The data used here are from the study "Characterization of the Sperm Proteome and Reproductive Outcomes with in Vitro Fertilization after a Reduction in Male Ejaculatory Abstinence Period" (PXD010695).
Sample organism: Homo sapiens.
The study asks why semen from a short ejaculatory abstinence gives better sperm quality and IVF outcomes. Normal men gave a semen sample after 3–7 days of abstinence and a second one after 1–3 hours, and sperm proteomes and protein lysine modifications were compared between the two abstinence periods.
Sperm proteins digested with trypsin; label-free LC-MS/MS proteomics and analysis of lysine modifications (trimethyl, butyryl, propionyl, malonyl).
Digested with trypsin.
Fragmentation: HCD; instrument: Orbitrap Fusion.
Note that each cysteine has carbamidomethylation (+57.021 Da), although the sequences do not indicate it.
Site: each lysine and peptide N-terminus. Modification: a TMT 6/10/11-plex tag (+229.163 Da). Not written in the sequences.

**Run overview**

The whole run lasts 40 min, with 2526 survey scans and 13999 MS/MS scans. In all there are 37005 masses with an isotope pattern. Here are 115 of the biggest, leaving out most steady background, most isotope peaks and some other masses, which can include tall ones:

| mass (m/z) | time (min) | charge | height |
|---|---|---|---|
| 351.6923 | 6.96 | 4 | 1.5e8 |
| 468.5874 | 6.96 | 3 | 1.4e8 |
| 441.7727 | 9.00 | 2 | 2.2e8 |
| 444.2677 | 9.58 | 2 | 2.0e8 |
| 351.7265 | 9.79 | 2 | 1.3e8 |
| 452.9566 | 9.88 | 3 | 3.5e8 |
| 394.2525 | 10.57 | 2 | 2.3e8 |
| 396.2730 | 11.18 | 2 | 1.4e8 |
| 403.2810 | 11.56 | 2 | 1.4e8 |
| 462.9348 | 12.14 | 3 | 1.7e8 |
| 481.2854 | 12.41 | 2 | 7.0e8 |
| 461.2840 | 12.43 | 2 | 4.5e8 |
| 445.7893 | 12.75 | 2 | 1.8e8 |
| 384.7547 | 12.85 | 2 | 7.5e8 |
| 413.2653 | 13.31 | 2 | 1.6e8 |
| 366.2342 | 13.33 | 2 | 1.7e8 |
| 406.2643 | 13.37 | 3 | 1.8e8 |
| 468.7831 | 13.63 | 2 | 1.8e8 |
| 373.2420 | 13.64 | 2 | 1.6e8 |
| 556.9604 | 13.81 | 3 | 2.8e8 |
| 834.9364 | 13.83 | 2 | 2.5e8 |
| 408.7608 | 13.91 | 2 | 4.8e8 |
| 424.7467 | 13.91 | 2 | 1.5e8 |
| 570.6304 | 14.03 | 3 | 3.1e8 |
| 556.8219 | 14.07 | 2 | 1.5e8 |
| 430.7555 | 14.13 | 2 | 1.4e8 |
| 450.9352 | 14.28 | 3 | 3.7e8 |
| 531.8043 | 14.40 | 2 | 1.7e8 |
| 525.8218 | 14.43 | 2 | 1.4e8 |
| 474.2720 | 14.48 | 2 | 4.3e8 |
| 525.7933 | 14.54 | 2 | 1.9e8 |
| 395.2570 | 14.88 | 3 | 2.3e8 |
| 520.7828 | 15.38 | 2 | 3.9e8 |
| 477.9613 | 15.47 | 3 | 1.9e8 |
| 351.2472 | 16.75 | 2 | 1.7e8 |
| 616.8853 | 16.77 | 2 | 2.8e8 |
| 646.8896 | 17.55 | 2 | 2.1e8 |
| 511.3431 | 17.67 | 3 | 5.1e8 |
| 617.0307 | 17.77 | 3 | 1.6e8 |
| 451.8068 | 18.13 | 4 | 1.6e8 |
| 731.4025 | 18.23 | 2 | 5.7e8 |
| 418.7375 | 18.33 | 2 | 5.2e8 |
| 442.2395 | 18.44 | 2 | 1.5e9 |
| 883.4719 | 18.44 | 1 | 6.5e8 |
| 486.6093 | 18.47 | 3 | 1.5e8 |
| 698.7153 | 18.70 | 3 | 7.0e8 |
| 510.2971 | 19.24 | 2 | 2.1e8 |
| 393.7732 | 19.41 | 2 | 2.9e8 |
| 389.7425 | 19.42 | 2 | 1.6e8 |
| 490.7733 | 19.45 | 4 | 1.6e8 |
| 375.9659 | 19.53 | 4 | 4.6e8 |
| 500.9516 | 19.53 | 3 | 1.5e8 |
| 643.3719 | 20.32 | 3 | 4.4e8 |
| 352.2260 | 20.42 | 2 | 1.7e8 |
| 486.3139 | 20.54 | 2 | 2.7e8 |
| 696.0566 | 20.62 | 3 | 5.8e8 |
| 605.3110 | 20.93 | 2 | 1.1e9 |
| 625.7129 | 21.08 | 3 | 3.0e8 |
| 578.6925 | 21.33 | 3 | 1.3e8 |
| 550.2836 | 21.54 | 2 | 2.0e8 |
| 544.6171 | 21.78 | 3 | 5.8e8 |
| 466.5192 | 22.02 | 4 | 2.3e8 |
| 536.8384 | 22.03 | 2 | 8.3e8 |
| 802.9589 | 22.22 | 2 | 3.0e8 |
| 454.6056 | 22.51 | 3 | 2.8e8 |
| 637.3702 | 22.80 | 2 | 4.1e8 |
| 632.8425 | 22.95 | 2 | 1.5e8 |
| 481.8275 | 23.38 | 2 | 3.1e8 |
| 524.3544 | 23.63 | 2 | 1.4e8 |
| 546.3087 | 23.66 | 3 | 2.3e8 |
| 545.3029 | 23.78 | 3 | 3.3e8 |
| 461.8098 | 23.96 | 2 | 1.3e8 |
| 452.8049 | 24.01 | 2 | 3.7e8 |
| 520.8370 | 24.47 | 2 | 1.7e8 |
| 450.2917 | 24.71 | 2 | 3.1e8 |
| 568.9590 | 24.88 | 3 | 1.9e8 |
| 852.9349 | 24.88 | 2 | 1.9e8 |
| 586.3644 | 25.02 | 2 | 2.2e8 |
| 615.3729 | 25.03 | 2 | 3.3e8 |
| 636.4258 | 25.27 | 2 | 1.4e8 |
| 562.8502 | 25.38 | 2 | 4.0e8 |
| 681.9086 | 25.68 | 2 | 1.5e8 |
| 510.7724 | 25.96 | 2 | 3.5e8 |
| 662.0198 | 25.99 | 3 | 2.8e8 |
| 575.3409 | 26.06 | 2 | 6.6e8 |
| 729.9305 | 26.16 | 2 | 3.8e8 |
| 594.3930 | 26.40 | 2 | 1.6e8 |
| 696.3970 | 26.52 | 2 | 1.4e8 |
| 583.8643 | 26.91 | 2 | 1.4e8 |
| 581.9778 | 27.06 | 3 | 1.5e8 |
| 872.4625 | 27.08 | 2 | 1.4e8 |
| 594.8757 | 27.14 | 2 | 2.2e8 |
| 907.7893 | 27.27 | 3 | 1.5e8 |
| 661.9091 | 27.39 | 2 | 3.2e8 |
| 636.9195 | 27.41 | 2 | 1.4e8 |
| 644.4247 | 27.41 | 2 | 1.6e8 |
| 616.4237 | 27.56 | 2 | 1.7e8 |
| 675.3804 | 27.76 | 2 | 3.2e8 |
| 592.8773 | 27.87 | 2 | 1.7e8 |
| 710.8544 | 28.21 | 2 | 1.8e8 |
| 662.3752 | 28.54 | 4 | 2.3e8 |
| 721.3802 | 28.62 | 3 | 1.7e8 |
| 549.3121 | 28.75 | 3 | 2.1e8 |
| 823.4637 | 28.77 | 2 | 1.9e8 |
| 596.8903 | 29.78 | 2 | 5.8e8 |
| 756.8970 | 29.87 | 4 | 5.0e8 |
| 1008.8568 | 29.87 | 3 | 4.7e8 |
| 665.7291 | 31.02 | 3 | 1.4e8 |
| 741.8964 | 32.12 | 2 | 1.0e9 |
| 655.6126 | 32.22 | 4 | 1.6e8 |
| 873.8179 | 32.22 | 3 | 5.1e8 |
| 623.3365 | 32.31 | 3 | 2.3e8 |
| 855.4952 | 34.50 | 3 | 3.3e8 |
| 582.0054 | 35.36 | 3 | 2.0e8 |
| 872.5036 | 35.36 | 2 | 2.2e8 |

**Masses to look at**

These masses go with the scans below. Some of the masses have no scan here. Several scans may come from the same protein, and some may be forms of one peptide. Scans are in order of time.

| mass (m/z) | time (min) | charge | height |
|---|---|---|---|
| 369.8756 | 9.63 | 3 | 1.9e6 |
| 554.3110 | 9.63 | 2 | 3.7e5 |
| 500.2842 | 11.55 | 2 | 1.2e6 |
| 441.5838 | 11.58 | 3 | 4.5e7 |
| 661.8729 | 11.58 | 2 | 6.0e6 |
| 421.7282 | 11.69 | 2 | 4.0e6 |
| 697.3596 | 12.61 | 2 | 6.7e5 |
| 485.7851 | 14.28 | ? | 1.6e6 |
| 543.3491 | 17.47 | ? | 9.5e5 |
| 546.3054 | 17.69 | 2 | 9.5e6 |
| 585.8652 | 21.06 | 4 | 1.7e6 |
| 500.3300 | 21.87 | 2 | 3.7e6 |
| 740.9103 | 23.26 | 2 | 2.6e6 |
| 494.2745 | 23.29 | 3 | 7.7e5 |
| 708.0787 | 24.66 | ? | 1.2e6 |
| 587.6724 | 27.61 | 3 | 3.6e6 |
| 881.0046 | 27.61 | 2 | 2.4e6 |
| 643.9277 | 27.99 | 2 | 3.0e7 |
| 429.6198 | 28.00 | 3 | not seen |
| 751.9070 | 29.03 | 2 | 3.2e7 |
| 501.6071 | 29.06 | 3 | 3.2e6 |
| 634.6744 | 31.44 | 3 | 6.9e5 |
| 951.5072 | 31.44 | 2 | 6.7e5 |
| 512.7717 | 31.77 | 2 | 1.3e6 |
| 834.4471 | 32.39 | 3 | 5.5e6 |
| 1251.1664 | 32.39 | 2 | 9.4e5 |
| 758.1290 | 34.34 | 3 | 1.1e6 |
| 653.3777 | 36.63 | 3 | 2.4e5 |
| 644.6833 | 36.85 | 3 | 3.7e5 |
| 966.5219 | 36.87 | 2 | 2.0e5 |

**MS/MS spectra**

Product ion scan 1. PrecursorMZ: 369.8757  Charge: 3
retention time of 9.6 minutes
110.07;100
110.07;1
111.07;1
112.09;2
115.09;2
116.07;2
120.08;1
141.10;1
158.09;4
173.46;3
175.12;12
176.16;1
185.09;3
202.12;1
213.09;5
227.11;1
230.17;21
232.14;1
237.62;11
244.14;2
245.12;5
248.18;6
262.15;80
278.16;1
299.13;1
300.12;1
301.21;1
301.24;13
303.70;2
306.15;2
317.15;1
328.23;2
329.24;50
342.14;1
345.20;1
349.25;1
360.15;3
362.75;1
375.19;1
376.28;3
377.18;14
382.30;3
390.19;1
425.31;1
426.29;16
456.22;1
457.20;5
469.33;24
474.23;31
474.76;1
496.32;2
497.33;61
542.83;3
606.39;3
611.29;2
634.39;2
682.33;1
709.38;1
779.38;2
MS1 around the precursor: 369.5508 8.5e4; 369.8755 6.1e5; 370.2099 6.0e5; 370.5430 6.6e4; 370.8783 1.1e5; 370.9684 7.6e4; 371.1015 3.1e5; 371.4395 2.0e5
First choice: VPAHPDSR
Posterior probability: 99%
Could also be: none in contention
What each peak is: 175.12 -> y1, 262.15 -> y2, 377.18 -> y3, 474.23 -> y4, 237.62 -> y4²⁺, 611.29 -> y5, 306.15 -> y5²⁺, 682.33 -> y6, 779.38 -> y7, 390.19 -> y7²⁺, 329.24 -> b1, 426.29 -> b2, 497.33 -> b3, 634.39 -> b4, 158.09 -> y1-NH3, 244.14 -> y2-H2O, 245.12 -> y2-NH3, 360.15 -> y3-NH3, 456.22 -> y4-H2O, 457.20 -> y4-NH3, 301.24 -> a1, 469.33 -> a3, 606.39 -> a4, 185.09 -> int. PD-CO, 213.09 -> int. PD, 300.12 -> int. PDS, 110.07 -> Imm-H, 112.09 -> Imm-R-NH3, 230.17 -> cleaved tag

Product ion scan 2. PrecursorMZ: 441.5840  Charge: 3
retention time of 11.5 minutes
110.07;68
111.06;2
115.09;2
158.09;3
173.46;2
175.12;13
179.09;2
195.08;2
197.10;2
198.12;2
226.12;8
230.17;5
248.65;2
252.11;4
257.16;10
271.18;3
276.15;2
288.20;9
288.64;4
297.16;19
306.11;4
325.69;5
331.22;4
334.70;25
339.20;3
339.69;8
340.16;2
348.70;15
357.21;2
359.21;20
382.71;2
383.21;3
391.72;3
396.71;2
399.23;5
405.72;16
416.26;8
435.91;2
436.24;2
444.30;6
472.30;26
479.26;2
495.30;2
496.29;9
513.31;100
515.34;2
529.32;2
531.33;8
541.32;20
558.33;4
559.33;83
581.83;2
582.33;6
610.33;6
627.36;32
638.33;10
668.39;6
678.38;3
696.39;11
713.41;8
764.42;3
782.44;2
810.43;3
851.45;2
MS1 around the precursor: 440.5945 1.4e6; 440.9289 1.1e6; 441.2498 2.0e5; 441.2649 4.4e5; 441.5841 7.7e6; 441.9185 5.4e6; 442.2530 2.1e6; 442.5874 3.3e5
First choice: EISHNPQIR
Posterior probability: 99%
Could also be: none in contention
What each peak is: 175.12 -> y1, 288.20 -> y2, 416.26 -> y3, 513.31 -> y4, 257.16 -> y4²⁺, 627.36 -> y5, 764.42 -> y6, 382.71 -> y6²⁺, 851.45 -> y7, 359.21 -> b1, 472.30 -> b2, 559.33 -> b3, 696.39 -> b4, 348.70 -> b4²⁺, 810.43 -> b5, 405.72 -> b5²⁺, 158.09 -> y1-NH3, 271.18 -> y2-NH3, 399.23 -> y3-NH3, 495.30 -> y4-H2O, 496.29 -> y4-NH3, 248.65 -> y4-NH3²⁺, 610.33 -> y5-NH3, 541.32 -> b3-H2O, 678.38 -> b4-H2O, 339.69 -> b4-H2O²⁺, 396.71 -> b5-H2O²⁺, 331.22 -> a1, 444.30 -> a2, 531.33 -> a3, 668.39 -> a4, 782.44 -> a5, 435.91 -> p-NH3³⁺, 198.12 -> int. PQ-CO, 226.12 -> int. PQ, 252.11 -> int. HN, 339.20 -> int. PQI, 340.16 -> int. NPQ, 110.07 -> Imm-H, 230.17 -> cleaved tag, 436.24 -> p-NH3³⁺ 13C

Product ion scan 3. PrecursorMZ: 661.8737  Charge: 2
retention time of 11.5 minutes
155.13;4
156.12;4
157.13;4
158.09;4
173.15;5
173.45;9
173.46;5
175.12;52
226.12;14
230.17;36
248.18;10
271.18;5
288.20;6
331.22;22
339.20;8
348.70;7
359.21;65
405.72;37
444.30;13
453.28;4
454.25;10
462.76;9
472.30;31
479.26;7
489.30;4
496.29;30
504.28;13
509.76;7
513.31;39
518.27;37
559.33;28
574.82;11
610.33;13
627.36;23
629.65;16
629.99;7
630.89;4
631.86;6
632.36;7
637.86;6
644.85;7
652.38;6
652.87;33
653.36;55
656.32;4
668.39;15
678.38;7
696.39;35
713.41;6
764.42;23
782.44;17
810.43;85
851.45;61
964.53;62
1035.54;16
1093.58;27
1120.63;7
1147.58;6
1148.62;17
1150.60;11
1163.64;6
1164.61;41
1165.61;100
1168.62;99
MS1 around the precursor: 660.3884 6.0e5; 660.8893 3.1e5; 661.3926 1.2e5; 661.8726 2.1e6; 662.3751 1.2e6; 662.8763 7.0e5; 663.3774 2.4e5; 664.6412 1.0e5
The same neutral mass as scan 2, in a different charge state and at about the same time. The peaks in common include scan 2's b5, b5²⁺, y1, y2, y4, y5, y6 and y7.
First choice: EISHNPQIR
Posterior probability: 99%
Could also be: none in contention
What each peak is: 175.12 -> y1, 288.20 -> y2, 513.31 -> y4, 627.36 -> y5, 764.42 -> y6, 851.45 -> y7, 964.53 -> y8, 359.21 -> b1, 472.30 -> b2, 559.33 -> b3, 696.39 -> b4, 348.70 -> b4²⁺, 810.43 -> b5, 405.72 -> b5²⁺, 454.25 -> b6²⁺, 1035.54 -> b7, 518.27 -> b7²⁺, 1148.62 -> b8, 574.82 -> b8²⁺, 158.09 -> y1-NH3, 271.18 -> y2-NH3, 496.29 -> y4-NH3, 610.33 -> y5-NH3, 678.38 -> b4-H2O, 509.76 -> b7-NH3²⁺, 331.22 -> a1, 444.30 -> a2, 668.39 -> a4, 782.44 -> a5, 1120.63 -> a8, 652.87 -> p-H2O²⁺, 653.36 -> p-NH3²⁺, 226.12 -> int. PQ, 339.20 -> int. PQI, 230.17 -> cleaved tag

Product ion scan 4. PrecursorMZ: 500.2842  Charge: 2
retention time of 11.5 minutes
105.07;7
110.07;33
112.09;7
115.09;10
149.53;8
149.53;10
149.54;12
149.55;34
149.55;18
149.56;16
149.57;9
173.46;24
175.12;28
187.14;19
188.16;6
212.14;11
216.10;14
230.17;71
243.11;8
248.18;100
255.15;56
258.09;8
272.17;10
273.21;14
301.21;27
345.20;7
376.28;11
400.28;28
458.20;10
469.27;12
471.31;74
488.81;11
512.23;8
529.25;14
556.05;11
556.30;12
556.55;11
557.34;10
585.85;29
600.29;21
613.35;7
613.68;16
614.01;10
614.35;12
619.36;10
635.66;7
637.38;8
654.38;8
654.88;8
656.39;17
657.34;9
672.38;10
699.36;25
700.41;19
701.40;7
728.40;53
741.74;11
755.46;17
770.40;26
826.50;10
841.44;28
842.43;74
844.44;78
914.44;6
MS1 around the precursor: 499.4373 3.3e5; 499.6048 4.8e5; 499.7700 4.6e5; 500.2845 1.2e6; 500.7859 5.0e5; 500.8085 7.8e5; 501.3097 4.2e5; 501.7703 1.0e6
First choice: AVAPCPR
Posterior probability: 99%
Could also be: none in contention
What each peak is: 175.12 -> y1, 272.17 -> y2, 529.25 -> y4, 600.29 -> y5, 699.36 -> y6, 301.21 -> b1, 400.28 -> b2, 471.31 -> b3, 728.40 -> b5, 255.15 -> y2-NH3, 512.23 -> y4-NH3, 273.21 -> a1, 112.09 -> Imm-R-NH3, 230.17 -> cleaved tag
Probable second peptide in the scan: VQQAVAR, charge 2, m/z 500.81; its peaks: 656.39 -> b4, 672.38 -> y6, 755.46 -> b5, 826.50 -> b6

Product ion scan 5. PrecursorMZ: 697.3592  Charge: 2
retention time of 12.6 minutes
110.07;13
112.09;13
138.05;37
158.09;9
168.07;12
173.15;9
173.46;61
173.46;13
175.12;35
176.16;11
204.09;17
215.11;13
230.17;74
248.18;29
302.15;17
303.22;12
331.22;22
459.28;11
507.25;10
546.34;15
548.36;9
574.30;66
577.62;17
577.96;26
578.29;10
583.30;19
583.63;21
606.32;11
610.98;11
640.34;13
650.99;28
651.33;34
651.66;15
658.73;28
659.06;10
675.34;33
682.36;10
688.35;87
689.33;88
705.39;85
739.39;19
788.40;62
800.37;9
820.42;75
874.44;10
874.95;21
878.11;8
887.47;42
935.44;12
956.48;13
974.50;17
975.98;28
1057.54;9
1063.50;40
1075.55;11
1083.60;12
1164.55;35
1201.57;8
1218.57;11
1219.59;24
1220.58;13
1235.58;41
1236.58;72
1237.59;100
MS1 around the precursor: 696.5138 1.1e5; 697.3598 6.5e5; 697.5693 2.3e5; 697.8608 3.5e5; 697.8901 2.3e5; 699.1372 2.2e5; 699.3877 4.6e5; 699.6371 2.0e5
First choice: TQDDVVSTSGR
Posterior probability: 99%
Could also be: none in contention
What each peak is: 175.12 -> y1, 507.25 -> y5, 606.32 -> y6, 705.39 -> y7, 820.42 -> y8, 935.44 -> y9, 1063.50 -> y10, 331.22 -> b1, 459.28 -> b2, 574.30 -> b3, 689.33 -> b4, 788.40 -> b5, 887.47 -> b6, 974.50 -> b7, 1075.55 -> b8, 1219.59 -> b10, 158.09 -> y1-NH3, 215.11 -> y2-NH3, 302.15 -> y3-NH3, 956.48 -> b7-H2O, 1057.54 -> b8-H2O, 303.22 -> a1, 688.35 -> p-H2O²⁺, 112.09 -> Imm-R-NH3, 230.17 -> cleaved tag

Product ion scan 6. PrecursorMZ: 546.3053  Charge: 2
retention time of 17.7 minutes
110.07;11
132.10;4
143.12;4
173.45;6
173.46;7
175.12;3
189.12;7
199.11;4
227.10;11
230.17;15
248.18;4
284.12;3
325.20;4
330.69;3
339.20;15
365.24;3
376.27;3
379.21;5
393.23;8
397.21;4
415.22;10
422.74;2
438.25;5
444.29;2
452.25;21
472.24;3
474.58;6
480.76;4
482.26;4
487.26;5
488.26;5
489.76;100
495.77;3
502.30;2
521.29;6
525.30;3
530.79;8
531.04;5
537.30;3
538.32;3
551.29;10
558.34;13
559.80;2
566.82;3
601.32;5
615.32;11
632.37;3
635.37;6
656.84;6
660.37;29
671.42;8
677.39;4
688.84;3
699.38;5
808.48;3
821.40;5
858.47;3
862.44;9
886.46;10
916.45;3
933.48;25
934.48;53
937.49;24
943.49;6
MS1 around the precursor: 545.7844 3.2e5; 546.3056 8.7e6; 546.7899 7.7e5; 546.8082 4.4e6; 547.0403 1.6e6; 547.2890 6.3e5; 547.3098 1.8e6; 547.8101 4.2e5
First choice: YQRPEGL
Posterior probability: 98%
Could also be: none in contention
What each peak is: 132.10 -> y1, 189.12 -> y2, 415.22 -> y4, 699.38 -> y6, 393.23 -> b1, 521.29 -> b2, 677.39 -> b3, 452.25 -> b5²⁺, 480.76 -> b6²⁺, 397.21 -> y4-H2O, 660.37 -> b3-NH3, 379.21 -> b4-NH3²⁺, 886.46 -> b5-NH3, 943.49 -> b6-NH3, 472.24 -> b6-NH3²⁺, 365.24 -> a1, 537.30 -> p-H2O²⁺, 284.12 -> int. PEG, 230.17 -> cleaved tag

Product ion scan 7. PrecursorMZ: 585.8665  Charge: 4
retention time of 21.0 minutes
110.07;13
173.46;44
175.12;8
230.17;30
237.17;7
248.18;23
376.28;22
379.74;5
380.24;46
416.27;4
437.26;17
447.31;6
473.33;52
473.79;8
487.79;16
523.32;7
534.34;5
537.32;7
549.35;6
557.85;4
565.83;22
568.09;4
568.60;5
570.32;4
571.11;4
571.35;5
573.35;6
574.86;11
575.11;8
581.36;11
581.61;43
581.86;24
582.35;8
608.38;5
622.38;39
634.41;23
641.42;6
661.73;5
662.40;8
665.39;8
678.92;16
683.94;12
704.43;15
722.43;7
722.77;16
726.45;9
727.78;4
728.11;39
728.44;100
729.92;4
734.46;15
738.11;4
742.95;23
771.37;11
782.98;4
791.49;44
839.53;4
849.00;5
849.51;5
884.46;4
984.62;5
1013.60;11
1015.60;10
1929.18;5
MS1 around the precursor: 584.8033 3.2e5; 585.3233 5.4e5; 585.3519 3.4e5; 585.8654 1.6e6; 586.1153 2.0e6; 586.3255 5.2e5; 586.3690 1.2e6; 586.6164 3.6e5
First choice: GKN[Deamidated]NTVGLIQLNRPK
Posterior probability: 95%
Could also be: none in contention
What each peak is: 376.28 -> y1, 473.33 -> y2, 237.17 -> y2²⁺, 984.62 -> y6, 549.35 -> y7²⁺, 634.41 -> y9²⁺, 683.94 -> y10²⁺, 734.46 -> y11²⁺, 791.49 -> y12²⁺, 849.00 -> y13²⁺, 380.24 -> b3²⁺, 437.26 -> b4²⁺, 487.79 -> b5²⁺, 537.32 -> b6²⁺, 565.83 -> b7²⁺, 622.38 -> b8²⁺, 678.92 -> b9²⁺, 742.95 -> b10²⁺, 726.45 -> y4-NH3, 839.53 -> y5-NH3, 782.98 -> y12-NH3²⁺, 581.36 -> p-H2O⁴⁺, 581.61 -> p-NH3⁴⁺, 230.17 -> cleaved tag, 581.86 -> p-NH3⁴⁺ 13C, 849.51 -> y13²⁺ 13C

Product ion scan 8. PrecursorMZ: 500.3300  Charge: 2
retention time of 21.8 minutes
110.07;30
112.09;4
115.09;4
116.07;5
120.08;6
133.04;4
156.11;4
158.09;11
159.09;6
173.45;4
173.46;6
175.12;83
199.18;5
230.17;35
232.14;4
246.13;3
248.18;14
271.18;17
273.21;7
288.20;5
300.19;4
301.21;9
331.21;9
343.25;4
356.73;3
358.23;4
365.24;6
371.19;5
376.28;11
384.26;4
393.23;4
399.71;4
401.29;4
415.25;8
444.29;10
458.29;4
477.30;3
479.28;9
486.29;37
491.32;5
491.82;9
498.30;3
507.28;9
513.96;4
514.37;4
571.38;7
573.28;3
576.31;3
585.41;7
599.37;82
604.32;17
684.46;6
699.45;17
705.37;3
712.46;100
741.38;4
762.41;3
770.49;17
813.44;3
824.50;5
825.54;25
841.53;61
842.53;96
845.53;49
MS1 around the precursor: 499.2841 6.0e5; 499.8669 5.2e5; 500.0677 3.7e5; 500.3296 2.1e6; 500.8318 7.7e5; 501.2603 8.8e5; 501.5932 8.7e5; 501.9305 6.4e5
First choice: ANALLIR
Posterior probability: 99%
Could also be: none in contention
What each peak is: 175.12 -> y1, 288.20 -> y2, 401.29 -> y3, 514.37 -> y4, 585.41 -> y5, 699.45 -> y6, 301.21 -> b1, 415.25 -> b2, 486.29 -> b3, 599.37 -> b4, 712.46 -> b5, 825.54 -> b6, 158.09 -> y1-NH3, 271.18 -> y2-NH3, 384.26 -> y3-NH3, 273.21 -> a1, 458.29 -> a3, 571.38 -> a4, 684.46 -> a5, 491.32 -> p-H2O²⁺, 491.82 -> p-NH3²⁺, 112.09 -> Imm-R-NH3, 230.17 -> cleaved tag

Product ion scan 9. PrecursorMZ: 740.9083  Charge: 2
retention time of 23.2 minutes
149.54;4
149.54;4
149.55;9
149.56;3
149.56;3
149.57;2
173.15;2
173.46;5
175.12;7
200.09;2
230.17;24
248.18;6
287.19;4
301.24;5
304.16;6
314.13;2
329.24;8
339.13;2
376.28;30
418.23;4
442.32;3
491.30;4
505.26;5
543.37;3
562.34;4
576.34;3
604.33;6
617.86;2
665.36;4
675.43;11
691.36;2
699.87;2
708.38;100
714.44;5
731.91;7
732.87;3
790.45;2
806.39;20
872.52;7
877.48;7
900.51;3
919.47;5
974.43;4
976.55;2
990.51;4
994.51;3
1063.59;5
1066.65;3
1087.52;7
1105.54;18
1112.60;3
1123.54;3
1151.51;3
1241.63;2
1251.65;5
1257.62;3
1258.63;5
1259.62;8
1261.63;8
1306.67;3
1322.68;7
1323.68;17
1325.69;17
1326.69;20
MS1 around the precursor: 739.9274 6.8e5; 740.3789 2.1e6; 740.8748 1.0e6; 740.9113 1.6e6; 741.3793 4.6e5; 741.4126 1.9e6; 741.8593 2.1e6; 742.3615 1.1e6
First choice: GMSVSDLADK
Posterior probability: 99%
Could also be: none in contention
What each peak is: 376.28 -> y1, 491.30 -> y2, 562.34 -> y3, 675.43 -> y4, 790.45 -> y5, 877.48 -> y6, 976.55 -> y7, 1063.59 -> y8, 287.19 -> b1, 418.23 -> b2, 505.26 -> b3, 604.33 -> b4, 691.36 -> b5, 806.39 -> b6, 919.47 -> b7, 990.51 -> b8, 1105.54 -> b9, 576.34 -> a4, 731.91 -> p-H2O²⁺, 230.17 -> cleaved tag
Probable second peptide in the scan: VLTGNWM[Oxidation]EER, charge 2, m/z 740.38; its peaks: 175.12 -> y1, 304.16 -> y2, 442.32 -> b2, 543.37 -> b3, 714.44 -> b5, 900.51 -> b6, 1151.51 -> y9

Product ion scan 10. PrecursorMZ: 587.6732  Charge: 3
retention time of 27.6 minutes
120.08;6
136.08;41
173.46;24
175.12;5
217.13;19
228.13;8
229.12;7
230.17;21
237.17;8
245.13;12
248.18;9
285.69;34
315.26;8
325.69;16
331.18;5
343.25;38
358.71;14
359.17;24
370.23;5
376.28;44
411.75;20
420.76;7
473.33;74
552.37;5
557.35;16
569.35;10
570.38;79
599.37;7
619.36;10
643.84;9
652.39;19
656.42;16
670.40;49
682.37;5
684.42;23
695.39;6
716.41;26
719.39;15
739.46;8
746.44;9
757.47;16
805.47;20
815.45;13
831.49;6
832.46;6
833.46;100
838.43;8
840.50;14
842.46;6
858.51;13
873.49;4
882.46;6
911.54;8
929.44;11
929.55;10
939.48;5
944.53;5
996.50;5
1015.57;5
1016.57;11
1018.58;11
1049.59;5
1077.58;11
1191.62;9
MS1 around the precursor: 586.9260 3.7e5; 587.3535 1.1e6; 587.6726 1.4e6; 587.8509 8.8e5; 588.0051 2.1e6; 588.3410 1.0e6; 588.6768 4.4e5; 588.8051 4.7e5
First choice: IPETYPFNPPK
Posterior probability: 99%
Could also be: none in contention
What each peak is: 376.28 -> y1, 473.33 -> y2, 237.17 -> y2²⁺, 570.38 -> y3, 285.69 -> y3²⁺, 684.42 -> y4, 831.49 -> y5, 343.25 -> b1, 569.35 -> b3, 670.40 -> b4, 833.46 -> b5, 1077.58 -> b7, 1191.62 -> b8, 552.37 -> y3-H2O, 652.39 -> b4-H2O, 815.45 -> b5-H2O, 315.26 -> a1, 805.47 -> a5, 1049.59 -> a7, 217.13 -> int. PF-CO, 245.13 -> int. PF, 359.17 -> int. PFN, 120.08 -> Imm-F, 136.08 -> Imm-Y, 230.17 -> cleaved tag

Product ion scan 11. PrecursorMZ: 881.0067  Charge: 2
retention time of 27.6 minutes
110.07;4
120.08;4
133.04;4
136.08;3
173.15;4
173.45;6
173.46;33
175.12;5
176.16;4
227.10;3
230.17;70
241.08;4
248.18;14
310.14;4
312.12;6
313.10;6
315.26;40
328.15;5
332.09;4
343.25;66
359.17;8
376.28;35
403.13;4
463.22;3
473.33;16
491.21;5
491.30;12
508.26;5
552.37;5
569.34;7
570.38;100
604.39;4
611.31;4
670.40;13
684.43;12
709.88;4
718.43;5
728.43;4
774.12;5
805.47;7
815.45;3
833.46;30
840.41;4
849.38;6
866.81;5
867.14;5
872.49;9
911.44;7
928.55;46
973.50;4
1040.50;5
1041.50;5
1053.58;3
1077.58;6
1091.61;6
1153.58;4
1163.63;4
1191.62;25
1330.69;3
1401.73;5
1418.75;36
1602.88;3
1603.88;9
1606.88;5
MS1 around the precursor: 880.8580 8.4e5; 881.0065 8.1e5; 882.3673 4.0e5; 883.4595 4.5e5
The same neutral mass as scan 10, at another charge and at about the same time. Recurring here: that scan's b4, b5, b7, b8, y1, y2, y3 and y4.
First choice: IPETYPFNPPK
Posterior probability: 99%
Could also be: none in contention
What each peak is: 376.28 -> y1, 473.33 -> y2, 570.38 -> y3, 684.43 -> y4, 928.55 -> y6, 1091.61 -> y7, 1418.75 -> y10, 709.88 -> y10²⁺, 343.25 -> b1, 569.34 -> b3, 670.40 -> b4, 833.46 -> b5, 1077.58 -> b7, 1191.62 -> b8, 552.37 -> y3-H2O, 1401.73 -> y10-NH3, 815.45 -> b5-H2O, 315.26 -> a1, 805.47 -> a5, 1163.63 -> a8, 872.49 -> p-NH3²⁺, 227.10 -> int. PE, 310.14 -> int. PET-H2O, 328.15 -> int. PET, 359.17 -> int. PFN, 491.21 -> int. PETY, 120.08 -> Imm-F, 136.08 -> Imm-Y, 230.17 -> cleaved tag

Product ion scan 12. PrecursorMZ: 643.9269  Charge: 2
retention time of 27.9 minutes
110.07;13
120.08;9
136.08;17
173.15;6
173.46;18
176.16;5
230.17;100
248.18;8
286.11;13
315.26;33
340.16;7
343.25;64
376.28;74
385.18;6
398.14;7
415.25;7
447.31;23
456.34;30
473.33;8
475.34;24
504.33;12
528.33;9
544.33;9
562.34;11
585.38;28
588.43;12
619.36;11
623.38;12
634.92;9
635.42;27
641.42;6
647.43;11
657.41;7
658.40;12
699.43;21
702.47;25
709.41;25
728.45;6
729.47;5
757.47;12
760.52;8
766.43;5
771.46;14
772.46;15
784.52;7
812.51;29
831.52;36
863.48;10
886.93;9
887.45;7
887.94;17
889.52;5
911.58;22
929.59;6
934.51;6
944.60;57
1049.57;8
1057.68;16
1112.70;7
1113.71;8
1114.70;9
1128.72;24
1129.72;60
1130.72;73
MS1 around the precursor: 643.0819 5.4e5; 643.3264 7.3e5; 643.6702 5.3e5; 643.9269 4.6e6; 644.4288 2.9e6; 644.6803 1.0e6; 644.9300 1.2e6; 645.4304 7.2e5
First choice: IIENLVK
Posterior probability: 99%
Could also be: none in contention
What each peak is: 376.28 -> y1, 475.34 -> y2, 588.43 -> y3, 702.47 -> y4, 831.52 -> y5, 944.60 -> y6, 343.25 -> b1, 456.34 -> b2, 585.38 -> b3, 699.43 -> b4, 812.51 -> b5, 911.58 -> b6, 315.26 -> a1, 784.52 -> a5, 634.92 -> p-H2O²⁺, 635.42 -> p-NH3²⁺, 230.17 -> cleaved tag
Probable second peptide in the scan: NALLSLAK, charge 2, m/z 644.43; its peaks: 415.25 -> b2, 447.31 -> y2, 528.33 -> b3, 641.42 -> b4, 647.43 -> y4, 728.45 -> b5, 760.52 -> y5

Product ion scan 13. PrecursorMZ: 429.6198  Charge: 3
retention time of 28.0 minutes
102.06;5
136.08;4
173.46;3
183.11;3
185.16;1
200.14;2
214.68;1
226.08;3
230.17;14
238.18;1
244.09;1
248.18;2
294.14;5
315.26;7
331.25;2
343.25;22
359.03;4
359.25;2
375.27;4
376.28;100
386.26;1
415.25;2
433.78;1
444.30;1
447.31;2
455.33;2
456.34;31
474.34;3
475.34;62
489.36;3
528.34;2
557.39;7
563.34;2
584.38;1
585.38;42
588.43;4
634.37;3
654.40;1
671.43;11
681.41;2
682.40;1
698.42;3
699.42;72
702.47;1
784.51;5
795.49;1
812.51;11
Same neutral mass as scan 12, in a different charge state and at about the same time. Shared peaks include that scan's b2, b3, b4, b5, y1, y2, y3 and y4.
First choice: IIENLVK
Posterior probability: 99%
Could also be: none in contention
What each peak is: 376.28 -> y1, 475.34 -> y2, 238.18 -> y2²⁺, 588.43 -> y3, 702.47 -> y4, 343.25 -> b1, 456.34 -> b2, 585.38 -> b3, 699.42 -> b4, 812.51 -> b5, 359.25 -> y1-NH3, 681.41 -> b4-H2O, 682.40 -> b4-NH3, 795.49 -> b5-NH3, 315.26 -> a1, 557.39 -> a3, 671.43 -> a4, 784.51 -> a5, 226.08 -> int. EN-H2O, 244.09 -> int. EN, 102.06 -> Imm-E, 230.17 -> cleaved tag

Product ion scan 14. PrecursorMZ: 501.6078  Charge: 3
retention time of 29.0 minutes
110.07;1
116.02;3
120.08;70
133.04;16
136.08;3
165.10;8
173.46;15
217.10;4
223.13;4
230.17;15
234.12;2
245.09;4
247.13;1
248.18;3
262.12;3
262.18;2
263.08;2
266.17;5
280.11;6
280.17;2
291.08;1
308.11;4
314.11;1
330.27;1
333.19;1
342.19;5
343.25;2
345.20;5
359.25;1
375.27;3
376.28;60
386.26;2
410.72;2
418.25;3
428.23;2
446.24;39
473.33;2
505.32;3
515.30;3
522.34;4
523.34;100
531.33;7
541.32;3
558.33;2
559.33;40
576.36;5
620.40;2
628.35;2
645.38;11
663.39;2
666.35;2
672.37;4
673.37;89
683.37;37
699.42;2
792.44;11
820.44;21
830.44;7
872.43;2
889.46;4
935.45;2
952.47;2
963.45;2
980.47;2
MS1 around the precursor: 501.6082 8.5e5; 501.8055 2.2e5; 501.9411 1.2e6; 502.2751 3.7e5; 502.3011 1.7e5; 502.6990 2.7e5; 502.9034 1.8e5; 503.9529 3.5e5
First choice: DTLNFCFK
Posterior probability: 99%
Could also be: none in contention
What each peak is: 376.28 -> y1, 523.34 -> y2, 262.18 -> y2²⁺, 683.37 -> y3, 342.19 -> y3²⁺, 830.44 -> y4, 345.20 -> b1, 446.24 -> b2, 559.33 -> b3, 673.37 -> b4, 820.44 -> b5, 980.47 -> b6, 359.25 -> y1-NH3, 666.35 -> y3-NH3, 428.23 -> b2-H2O, 541.32 -> b3-H2O, 963.45 -> b6-NH3, 418.25 -> a2, 531.33 -> a3, 645.38 -> a4, 792.44 -> a5, 952.47 -> a6, 234.12 -> int. NF-CO, 262.12 -> int. NF, 280.11 -> int. FC-CO, 308.11 -> int. FC, 120.08 -> Imm-F, 133.04 -> Imm-C(cam), 230.17 -> cleaved tag

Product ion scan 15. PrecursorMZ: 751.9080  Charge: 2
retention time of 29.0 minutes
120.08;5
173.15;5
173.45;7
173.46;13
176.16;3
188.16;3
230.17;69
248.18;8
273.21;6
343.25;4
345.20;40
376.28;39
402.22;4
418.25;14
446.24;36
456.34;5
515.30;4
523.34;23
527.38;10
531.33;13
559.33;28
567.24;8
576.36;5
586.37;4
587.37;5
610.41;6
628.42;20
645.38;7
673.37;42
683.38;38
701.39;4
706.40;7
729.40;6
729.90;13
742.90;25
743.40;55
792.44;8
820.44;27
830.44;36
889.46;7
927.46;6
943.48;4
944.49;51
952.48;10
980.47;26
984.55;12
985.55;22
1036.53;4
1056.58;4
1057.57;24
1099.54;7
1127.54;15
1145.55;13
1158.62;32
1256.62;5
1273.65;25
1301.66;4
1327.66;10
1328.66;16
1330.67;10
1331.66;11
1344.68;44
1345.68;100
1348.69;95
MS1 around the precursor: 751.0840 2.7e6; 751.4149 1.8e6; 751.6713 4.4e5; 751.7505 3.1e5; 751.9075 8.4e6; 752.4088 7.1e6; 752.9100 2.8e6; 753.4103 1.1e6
Same neutral mass as scan 14, in a different charge state and at about the same time. The peaks in common include scan 14's b3, b4, b5, b6, y1, y2, y3 and y4.
First choice: DTLNFCFK
Posterior probability: 99%
Could also be: none in contention
What each peak is: 376.28 -> y1, 523.34 -> y2, 683.38 -> y3, 830.44 -> y4, 944.49 -> y5, 1057.57 -> y6, 1158.62 -> y7, 345.20 -> b1, 446.24 -> b2, 559.33 -> b3, 673.37 -> b4, 820.44 -> b5, 980.47 -> b6, 1127.54 -> b7, 927.46 -> y5-NH3, 418.25 -> a2, 531.33 -> a3, 645.38 -> a4, 792.44 -> a5, 952.48 -> a6, 1099.54 -> a7, 742.90 -> p-H2O²⁺, 743.40 -> p-NH3²⁺, 120.08 -> Imm-F, 230.17 -> cleaved tag

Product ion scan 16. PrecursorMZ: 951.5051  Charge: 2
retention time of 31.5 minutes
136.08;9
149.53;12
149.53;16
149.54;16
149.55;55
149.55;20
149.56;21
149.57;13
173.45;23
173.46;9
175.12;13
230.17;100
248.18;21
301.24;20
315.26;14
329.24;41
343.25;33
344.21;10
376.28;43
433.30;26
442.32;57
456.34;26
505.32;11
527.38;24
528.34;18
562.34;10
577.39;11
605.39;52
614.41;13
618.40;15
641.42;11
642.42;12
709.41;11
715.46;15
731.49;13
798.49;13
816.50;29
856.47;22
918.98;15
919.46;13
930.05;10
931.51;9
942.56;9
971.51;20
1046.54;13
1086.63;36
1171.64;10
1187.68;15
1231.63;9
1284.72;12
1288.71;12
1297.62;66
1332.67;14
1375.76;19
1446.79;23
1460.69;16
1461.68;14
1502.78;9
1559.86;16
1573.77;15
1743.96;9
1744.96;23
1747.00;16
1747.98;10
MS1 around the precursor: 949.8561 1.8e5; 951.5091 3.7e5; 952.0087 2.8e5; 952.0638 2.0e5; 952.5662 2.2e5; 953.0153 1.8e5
First choice: VLYPNDN[Deamidated]FFEGK
Posterior probability: 99%
Could also be: none in contention
What each peak is: 376.28 -> y1, 433.30 -> y2, 562.34 -> y3, 709.41 -> y4, 856.47 -> y5, 971.51 -> y6, 1297.62 -> y9, 1460.69 -> y10, 1573.77 -> y11, 329.24 -> b1, 442.32 -> b2, 605.39 -> b3, 931.51 -> b6, 1046.54 -> b7, 301.24 -> a1, 577.39 -> a3, 136.08 -> Imm-Y, 230.17 -> cleaved tag

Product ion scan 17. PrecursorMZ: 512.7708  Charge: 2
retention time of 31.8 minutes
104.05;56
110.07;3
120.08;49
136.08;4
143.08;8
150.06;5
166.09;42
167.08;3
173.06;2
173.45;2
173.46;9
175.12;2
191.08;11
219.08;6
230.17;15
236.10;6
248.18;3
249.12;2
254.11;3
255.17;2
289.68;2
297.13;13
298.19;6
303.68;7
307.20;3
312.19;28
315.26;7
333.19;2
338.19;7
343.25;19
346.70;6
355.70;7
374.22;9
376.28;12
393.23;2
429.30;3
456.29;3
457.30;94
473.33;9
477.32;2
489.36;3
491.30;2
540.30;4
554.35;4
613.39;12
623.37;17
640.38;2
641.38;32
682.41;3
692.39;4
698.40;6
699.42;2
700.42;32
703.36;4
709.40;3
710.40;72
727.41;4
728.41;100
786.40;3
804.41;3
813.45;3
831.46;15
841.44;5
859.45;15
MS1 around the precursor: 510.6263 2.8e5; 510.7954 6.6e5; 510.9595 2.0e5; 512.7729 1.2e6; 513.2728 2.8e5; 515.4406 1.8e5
First choice: INPSSMF
Posterior probability: 98%
Could also be: none in contention
What each peak is: 166.09 -> y1, 297.13 -> y2, 343.25 -> b1, 457.30 -> b2, 554.35 -> b3, 641.38 -> b4, 728.41 -> b5, 859.45 -> b6, 623.37 -> b4-H2O, 710.40 -> b5-H2O, 841.44 -> b6-H2O, 315.26 -> a1, 429.30 -> a2, 613.39 -> a4, 700.42 -> a5, 831.46 -> a6, 191.08 -> int. SM-CO, 219.08 -> int. SM, 104.05 -> Imm-M, 120.08 -> Imm-F, 230.17 -> cleaved tag

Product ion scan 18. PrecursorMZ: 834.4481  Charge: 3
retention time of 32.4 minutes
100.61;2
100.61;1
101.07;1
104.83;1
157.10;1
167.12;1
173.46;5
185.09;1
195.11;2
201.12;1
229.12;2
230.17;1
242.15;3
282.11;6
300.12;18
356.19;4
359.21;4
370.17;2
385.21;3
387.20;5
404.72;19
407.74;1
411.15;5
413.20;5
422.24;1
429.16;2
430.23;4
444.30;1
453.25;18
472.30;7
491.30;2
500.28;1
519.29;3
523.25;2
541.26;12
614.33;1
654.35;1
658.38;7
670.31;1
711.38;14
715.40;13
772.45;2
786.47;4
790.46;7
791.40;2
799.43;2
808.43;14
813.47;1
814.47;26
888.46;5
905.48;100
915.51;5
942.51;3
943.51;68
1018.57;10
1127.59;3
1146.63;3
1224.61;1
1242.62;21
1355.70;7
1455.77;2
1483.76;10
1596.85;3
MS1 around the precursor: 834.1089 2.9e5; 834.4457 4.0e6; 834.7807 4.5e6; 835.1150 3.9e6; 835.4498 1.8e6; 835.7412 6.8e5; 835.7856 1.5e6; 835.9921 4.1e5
First choice: EIWGVEPSDLQIPPPNIPRD
Posterior probability: 99%
Could also be: none in contention
What each peak is: 387.20 -> y3, 500.28 -> y4, 614.33 -> y5, 711.38 -> y6, 356.19 -> y6²⁺, 808.43 -> y7, 404.72 -> y7²⁺, 905.48 -> y8, 453.25 -> y8²⁺, 1018.57 -> y9, 1146.63 -> y10, 359.21 -> b1, 472.30 -> b2, 658.38 -> b3, 715.40 -> b4, 814.47 -> b5, 943.51 -> b6, 1127.59 -> b8, 1242.62 -> b9, 1355.70 -> b10, 1483.76 -> b11, 1596.85 -> b12, 370.17 -> y3-NH3, 791.40 -> y7-NH3, 888.46 -> y8-NH3, 1224.61 -> b9-H2O, 444.30 -> a2, 786.47 -> a5, 915.51 -> a6, 1455.77 -> a11, 157.10 -> int. GV, 167.12 -> int. PP-CO, 185.09 -> int. PS, 195.11 -> int. PP, 201.12 -> int. VE-CO, 229.12 -> int. VE, 242.15 -> int. LQ, 282.11 -> int. PSD-H2O, 300.12 -> int. PSD, 413.20 -> int. VEPS, 422.24 -> int. PPNI, 429.16 -> int. EPSD, 519.29 -> int. PPPNI, 541.26 -> int. PSDLQ, 654.35 -> int. PSDLQI, 101.07 -> Imm-Q, 230.17 -> cleaved tag

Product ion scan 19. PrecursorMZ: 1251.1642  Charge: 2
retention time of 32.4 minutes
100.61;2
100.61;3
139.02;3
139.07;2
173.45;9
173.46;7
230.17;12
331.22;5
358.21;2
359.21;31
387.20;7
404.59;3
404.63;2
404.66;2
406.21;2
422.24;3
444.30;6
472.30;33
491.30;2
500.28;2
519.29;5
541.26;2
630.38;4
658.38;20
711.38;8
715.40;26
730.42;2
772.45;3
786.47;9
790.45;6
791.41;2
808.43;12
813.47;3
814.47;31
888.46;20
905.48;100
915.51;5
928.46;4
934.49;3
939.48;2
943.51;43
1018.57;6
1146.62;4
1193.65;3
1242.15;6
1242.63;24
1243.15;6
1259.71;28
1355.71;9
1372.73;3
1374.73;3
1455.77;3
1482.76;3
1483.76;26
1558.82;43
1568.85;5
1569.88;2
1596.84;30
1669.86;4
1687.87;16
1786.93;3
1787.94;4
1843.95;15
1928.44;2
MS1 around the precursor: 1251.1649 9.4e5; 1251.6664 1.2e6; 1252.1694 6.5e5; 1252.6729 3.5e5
The same neutral mass as scan 18, in a different charge state and at about the same time. Shared peaks include that scan's b12, y3, y4, y6, y7, y8, y9 and y10.
First choice: EIWGVEPSDLQIPPPNIPRD
Posterior probability: 99%
Could also be: none in contention
What each peak is: 387.20 -> y3, 500.28 -> y4, 711.38 -> y6, 808.43 -> y7, 905.48 -> y8, 1018.57 -> y9, 1146.62 -> y10, 1259.71 -> y11, 1374.73 -> y12, 1558.82 -> y14, 1687.87 -> y15, 1786.93 -> y16, 1843.95 -> y17, 359.21 -> b1, 472.30 -> b2, 658.38 -> b3, 715.40 -> b4, 814.47 -> b5, 943.51 -> b6, 1242.63 -> b9, 1355.71 -> b10, 1483.76 -> b11, 1596.84 -> b12, 791.41 -> y7-NH3, 888.46 -> y8-NH3, 1669.86 -> y15-H2O, 331.22 -> a1, 444.30 -> a2, 630.38 -> a3, 786.47 -> a5, 915.51 -> a6, 1455.77 -> a11, 1568.85 -> a12, 1242.15 -> p-H2O²⁺, 406.21 -> int. PPPN, 422.24 -> int. PPNI, 519.29 -> int. PPPNI, 230.17 -> cleaved tag, 1787.94 -> y16 13C

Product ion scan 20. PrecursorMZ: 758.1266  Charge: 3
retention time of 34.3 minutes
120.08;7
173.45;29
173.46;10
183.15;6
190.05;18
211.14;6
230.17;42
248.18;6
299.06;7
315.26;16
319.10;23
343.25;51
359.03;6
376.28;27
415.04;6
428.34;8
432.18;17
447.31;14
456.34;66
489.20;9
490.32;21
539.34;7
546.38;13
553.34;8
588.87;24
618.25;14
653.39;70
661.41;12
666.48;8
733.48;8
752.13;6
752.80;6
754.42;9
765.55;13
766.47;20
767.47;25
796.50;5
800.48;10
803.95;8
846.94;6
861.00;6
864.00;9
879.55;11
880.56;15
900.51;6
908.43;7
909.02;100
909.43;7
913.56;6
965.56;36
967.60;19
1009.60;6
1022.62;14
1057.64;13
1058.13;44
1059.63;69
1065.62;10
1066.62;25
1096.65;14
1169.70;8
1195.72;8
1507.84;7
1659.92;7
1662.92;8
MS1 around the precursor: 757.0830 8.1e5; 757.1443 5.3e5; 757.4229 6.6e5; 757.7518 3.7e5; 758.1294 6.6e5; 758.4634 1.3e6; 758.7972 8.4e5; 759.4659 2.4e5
First choice: LLPLVSDEVFIRDVAK
Posterior probability: 99%
Could also be: none in contention
What each peak is: 376.28 -> y1, 447.31 -> y2, 546.38 -> y3, 661.41 -> y4, 539.34 -> y7²⁺, 588.87 -> y8²⁺, 653.39 -> y9²⁺, 1507.84 -> y11, 754.42 -> y11²⁺, 803.95 -> y12²⁺, 909.02 -> y14²⁺, 965.56 -> y15²⁺, 343.25 -> b1, 456.34 -> b2, 666.48 -> b4, 765.55 -> b5, 967.60 -> b7, 1096.65 -> b8, 1195.72 -> b9, 864.00 -> b13²⁺, 800.48 -> y5-NH3, 913.56 -> y6-NH3, 900.51 -> y14-NH3²⁺, 315.26 -> a1, 428.34 -> a2, 752.13 -> p-H2O³⁺, 183.15 -> int. LP-CO, 211.14 -> int. LP, 120.08 -> Imm-F, 230.17 -> cleaved tag

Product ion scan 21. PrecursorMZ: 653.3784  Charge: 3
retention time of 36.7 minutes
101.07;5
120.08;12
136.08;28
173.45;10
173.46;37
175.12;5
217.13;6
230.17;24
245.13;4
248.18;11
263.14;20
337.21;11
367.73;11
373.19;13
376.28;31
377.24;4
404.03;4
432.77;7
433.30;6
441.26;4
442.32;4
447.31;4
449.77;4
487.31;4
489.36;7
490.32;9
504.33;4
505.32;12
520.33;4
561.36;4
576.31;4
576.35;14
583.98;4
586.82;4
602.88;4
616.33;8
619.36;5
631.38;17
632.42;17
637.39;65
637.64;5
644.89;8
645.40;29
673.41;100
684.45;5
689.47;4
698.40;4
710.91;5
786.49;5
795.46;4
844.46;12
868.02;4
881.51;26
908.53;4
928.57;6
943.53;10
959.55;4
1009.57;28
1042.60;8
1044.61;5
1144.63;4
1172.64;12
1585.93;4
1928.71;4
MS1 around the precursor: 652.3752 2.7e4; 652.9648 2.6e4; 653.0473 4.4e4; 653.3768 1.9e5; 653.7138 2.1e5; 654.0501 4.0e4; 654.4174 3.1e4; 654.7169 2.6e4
First choice: FLFPFQYLPAEK
Posterior probability: 99%
Could also be: none in contention
What each peak is: 376.28 -> y1, 505.32 -> y2, 576.35 -> y3, 673.41 -> y4, 337.21 -> y4²⁺, 786.49 -> y5, 377.24 -> b1, 490.32 -> b2, 637.39 -> b3, 881.51 -> b5, 1009.57 -> b6, 1172.64 -> b7, 487.31 -> y2-H2O, 1144.63 -> a7, 217.13 -> int. FP-CO, 245.13 -> int. FP, 373.19 -> int. PFQ, 101.07 -> Imm-Q, 120.08 -> Imm-F, 136.08 -> Imm-Y, 230.17 -> cleaved tag

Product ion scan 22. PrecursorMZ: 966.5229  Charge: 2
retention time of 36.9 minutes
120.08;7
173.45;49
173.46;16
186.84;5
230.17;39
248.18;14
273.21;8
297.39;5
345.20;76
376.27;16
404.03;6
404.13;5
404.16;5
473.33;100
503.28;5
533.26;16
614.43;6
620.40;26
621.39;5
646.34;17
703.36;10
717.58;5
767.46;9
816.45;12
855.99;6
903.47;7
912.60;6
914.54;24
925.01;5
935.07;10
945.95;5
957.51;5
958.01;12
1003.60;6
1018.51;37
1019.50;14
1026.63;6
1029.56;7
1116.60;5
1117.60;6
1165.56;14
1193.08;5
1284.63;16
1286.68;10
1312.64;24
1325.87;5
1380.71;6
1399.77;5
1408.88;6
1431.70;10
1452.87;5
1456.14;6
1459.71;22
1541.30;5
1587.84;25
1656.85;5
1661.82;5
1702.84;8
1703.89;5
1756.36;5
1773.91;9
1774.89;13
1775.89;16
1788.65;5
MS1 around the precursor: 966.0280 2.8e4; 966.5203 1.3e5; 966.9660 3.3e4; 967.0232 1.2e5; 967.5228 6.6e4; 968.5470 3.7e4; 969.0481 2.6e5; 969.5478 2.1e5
First choice: N[Deamidated]GMIGLSDFFFPK
Posterior probability: 99%
Could also be: none in contention
What each peak is: 376.27 -> y1, 473.33 -> y2, 620.40 -> y3, 767.46 -> y4, 914.54 -> y5, 1029.56 -> y6, 1116.60 -> y7, 1286.68 -> y9, 1399.77 -> y10, 1587.84 -> y12, 345.20 -> b1, 533.26 -> b3, 646.34 -> b4, 703.36 -> b5, 816.45 -> b6, 903.47 -> b7, 1018.51 -> b8, 1165.56 -> b9, 1312.64 -> b10, 1459.71 -> b11, 957.51 -> p-H2O²⁺, 958.01 -> p-NH3²⁺, 120.08 -> Imm-F, 230.17 -> cleaved tag, 1117.60 -> y7 13C

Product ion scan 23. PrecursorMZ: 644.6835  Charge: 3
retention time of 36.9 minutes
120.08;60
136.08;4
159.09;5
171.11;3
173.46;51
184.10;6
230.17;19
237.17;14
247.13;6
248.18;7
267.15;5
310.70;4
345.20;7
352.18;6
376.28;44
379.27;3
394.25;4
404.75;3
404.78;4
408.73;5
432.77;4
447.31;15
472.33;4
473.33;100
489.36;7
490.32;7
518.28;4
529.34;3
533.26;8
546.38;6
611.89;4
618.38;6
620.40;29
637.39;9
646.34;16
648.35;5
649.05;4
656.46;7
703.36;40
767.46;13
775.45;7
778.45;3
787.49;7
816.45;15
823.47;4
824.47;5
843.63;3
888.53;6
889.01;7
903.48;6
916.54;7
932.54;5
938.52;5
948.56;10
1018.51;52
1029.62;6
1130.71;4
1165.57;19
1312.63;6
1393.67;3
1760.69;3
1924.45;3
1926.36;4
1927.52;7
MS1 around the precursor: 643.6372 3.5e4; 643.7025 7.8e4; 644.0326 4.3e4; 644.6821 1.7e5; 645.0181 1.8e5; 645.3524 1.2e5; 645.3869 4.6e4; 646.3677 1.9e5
Same neutral mass as scan 22, in a different charge state and at about the same time. Recurring here: that scan's b7, b8, b9, b10, y1, y2, y3 and y4.
First choice: N[Deamidated]GMIGLSDFFFPK
Posterior probability: 99%
Could also be: none in contention
What each peak is: 376.28 -> y1, 473.33 -> y2, 237.17 -> y2²⁺, 620.40 -> y3, 310.70 -> y3²⁺, 767.46 -> y4, 345.20 -> b1, 533.26 -> b3, 646.34 -> b4, 703.36 -> b5, 816.45 -> b6, 903.48 -> b7, 1018.51 -> b8, 1165.57 -> b9, 1312.63 -> b10, 171.11 -> int. IG, 120.08 -> Imm-F, 230.17 -> cleaved tag

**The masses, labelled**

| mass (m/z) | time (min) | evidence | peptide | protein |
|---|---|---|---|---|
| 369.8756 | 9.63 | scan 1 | VPAHPDSR | CIAO1 |
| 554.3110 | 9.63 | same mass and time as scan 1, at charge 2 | VPAHPDSR | CIAO1 |
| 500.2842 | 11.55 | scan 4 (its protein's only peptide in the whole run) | AVAPCPR | CHADL (rests on one peptide) |
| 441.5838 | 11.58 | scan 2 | EISHNPQIR | ODAD2 |
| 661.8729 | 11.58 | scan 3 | EISHNPQIR | ODAD2 |
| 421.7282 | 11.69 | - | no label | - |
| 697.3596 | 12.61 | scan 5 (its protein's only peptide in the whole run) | TQDDVVSTSGR | ABHD16B (rests on one peptide) |
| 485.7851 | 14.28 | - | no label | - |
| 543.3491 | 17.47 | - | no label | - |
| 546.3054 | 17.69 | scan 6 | YQRPEGL | CIAO1 |
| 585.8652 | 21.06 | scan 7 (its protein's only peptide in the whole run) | GKN[Deamidated]NTVGLIQLNRPK | ECHS1 (rests on one peptide) |
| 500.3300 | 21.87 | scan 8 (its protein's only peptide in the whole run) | ANALLIR | GNA11 (rests on one peptide) |
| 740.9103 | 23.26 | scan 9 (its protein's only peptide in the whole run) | GMSVSDLADK | IMMT (rests on one peptide) |
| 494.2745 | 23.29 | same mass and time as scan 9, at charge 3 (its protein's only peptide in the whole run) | GMSVSDLADK | IMMT (rests on one peptide) |
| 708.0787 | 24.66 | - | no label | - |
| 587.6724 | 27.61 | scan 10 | IPETYPFNPPK | UBE2K |
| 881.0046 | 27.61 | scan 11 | IPETYPFNPPK | UBE2K |
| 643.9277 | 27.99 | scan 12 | IIENLVK | ODAD2 |
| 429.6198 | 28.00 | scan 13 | IIENLVK | ODAD2 |
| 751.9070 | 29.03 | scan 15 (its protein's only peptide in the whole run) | DTLNFCFK | TEKTL1 (rests on one peptide) |
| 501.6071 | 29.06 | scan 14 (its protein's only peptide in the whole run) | DTLNFCFK | TEKTL1 (rests on one peptide) |
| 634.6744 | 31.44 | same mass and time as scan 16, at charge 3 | VLYPNDN[Deamidated]FFEGK | PYGB (or a close relative) |
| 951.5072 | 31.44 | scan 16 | VLYPNDN[Deamidated]FFEGK | PYGB (or a close relative) |
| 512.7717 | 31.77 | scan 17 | INPSSMF | PYGB (or a close relative) |
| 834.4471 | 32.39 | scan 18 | EIWGVEPSDLQIPPPNIPRD | PYGB |
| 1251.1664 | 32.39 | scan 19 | EIWGVEPSDLQIPPPNIPRD | PYGB |
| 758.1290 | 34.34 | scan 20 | LLPLVSDEVFIRDVAK | PYGB |
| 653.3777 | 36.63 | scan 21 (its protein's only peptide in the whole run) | FLFPFQYLPAEK | FER1L6 (rests on one peptide) |
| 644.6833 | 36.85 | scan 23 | N[Deamidated]GMIGLSDFFFPK | ROPN1L |
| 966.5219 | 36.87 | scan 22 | N[Deamidated]GMIGLSDFFFPK | ROPN1L |

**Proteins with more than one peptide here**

- Scans 1 and 6: 2 peptides of Probable cytosolic iron-sulfur protein assembly protein CIAO1 (CIAO1, O76071). These scans cover residues 11-18 and 333-339 of its 339 residues.
- Scans 2, 3, 12 and 13: 2 peptides of Outer dynein arm-docking complex subunit 2 (ODAD2, Q5T2S8). These scans cover residues 520-528 and 674-680 of its 1044 residues.
- Scans 16, 17, 18, 19 and 20: 4 peptides of Glycogen phosphorylase, brain form (PYGB, P11216). These scans cover residues 279-290, 522-537, 558-564 and 824-843 of its 843 residues. 2 of the peptides could also come from a close relative.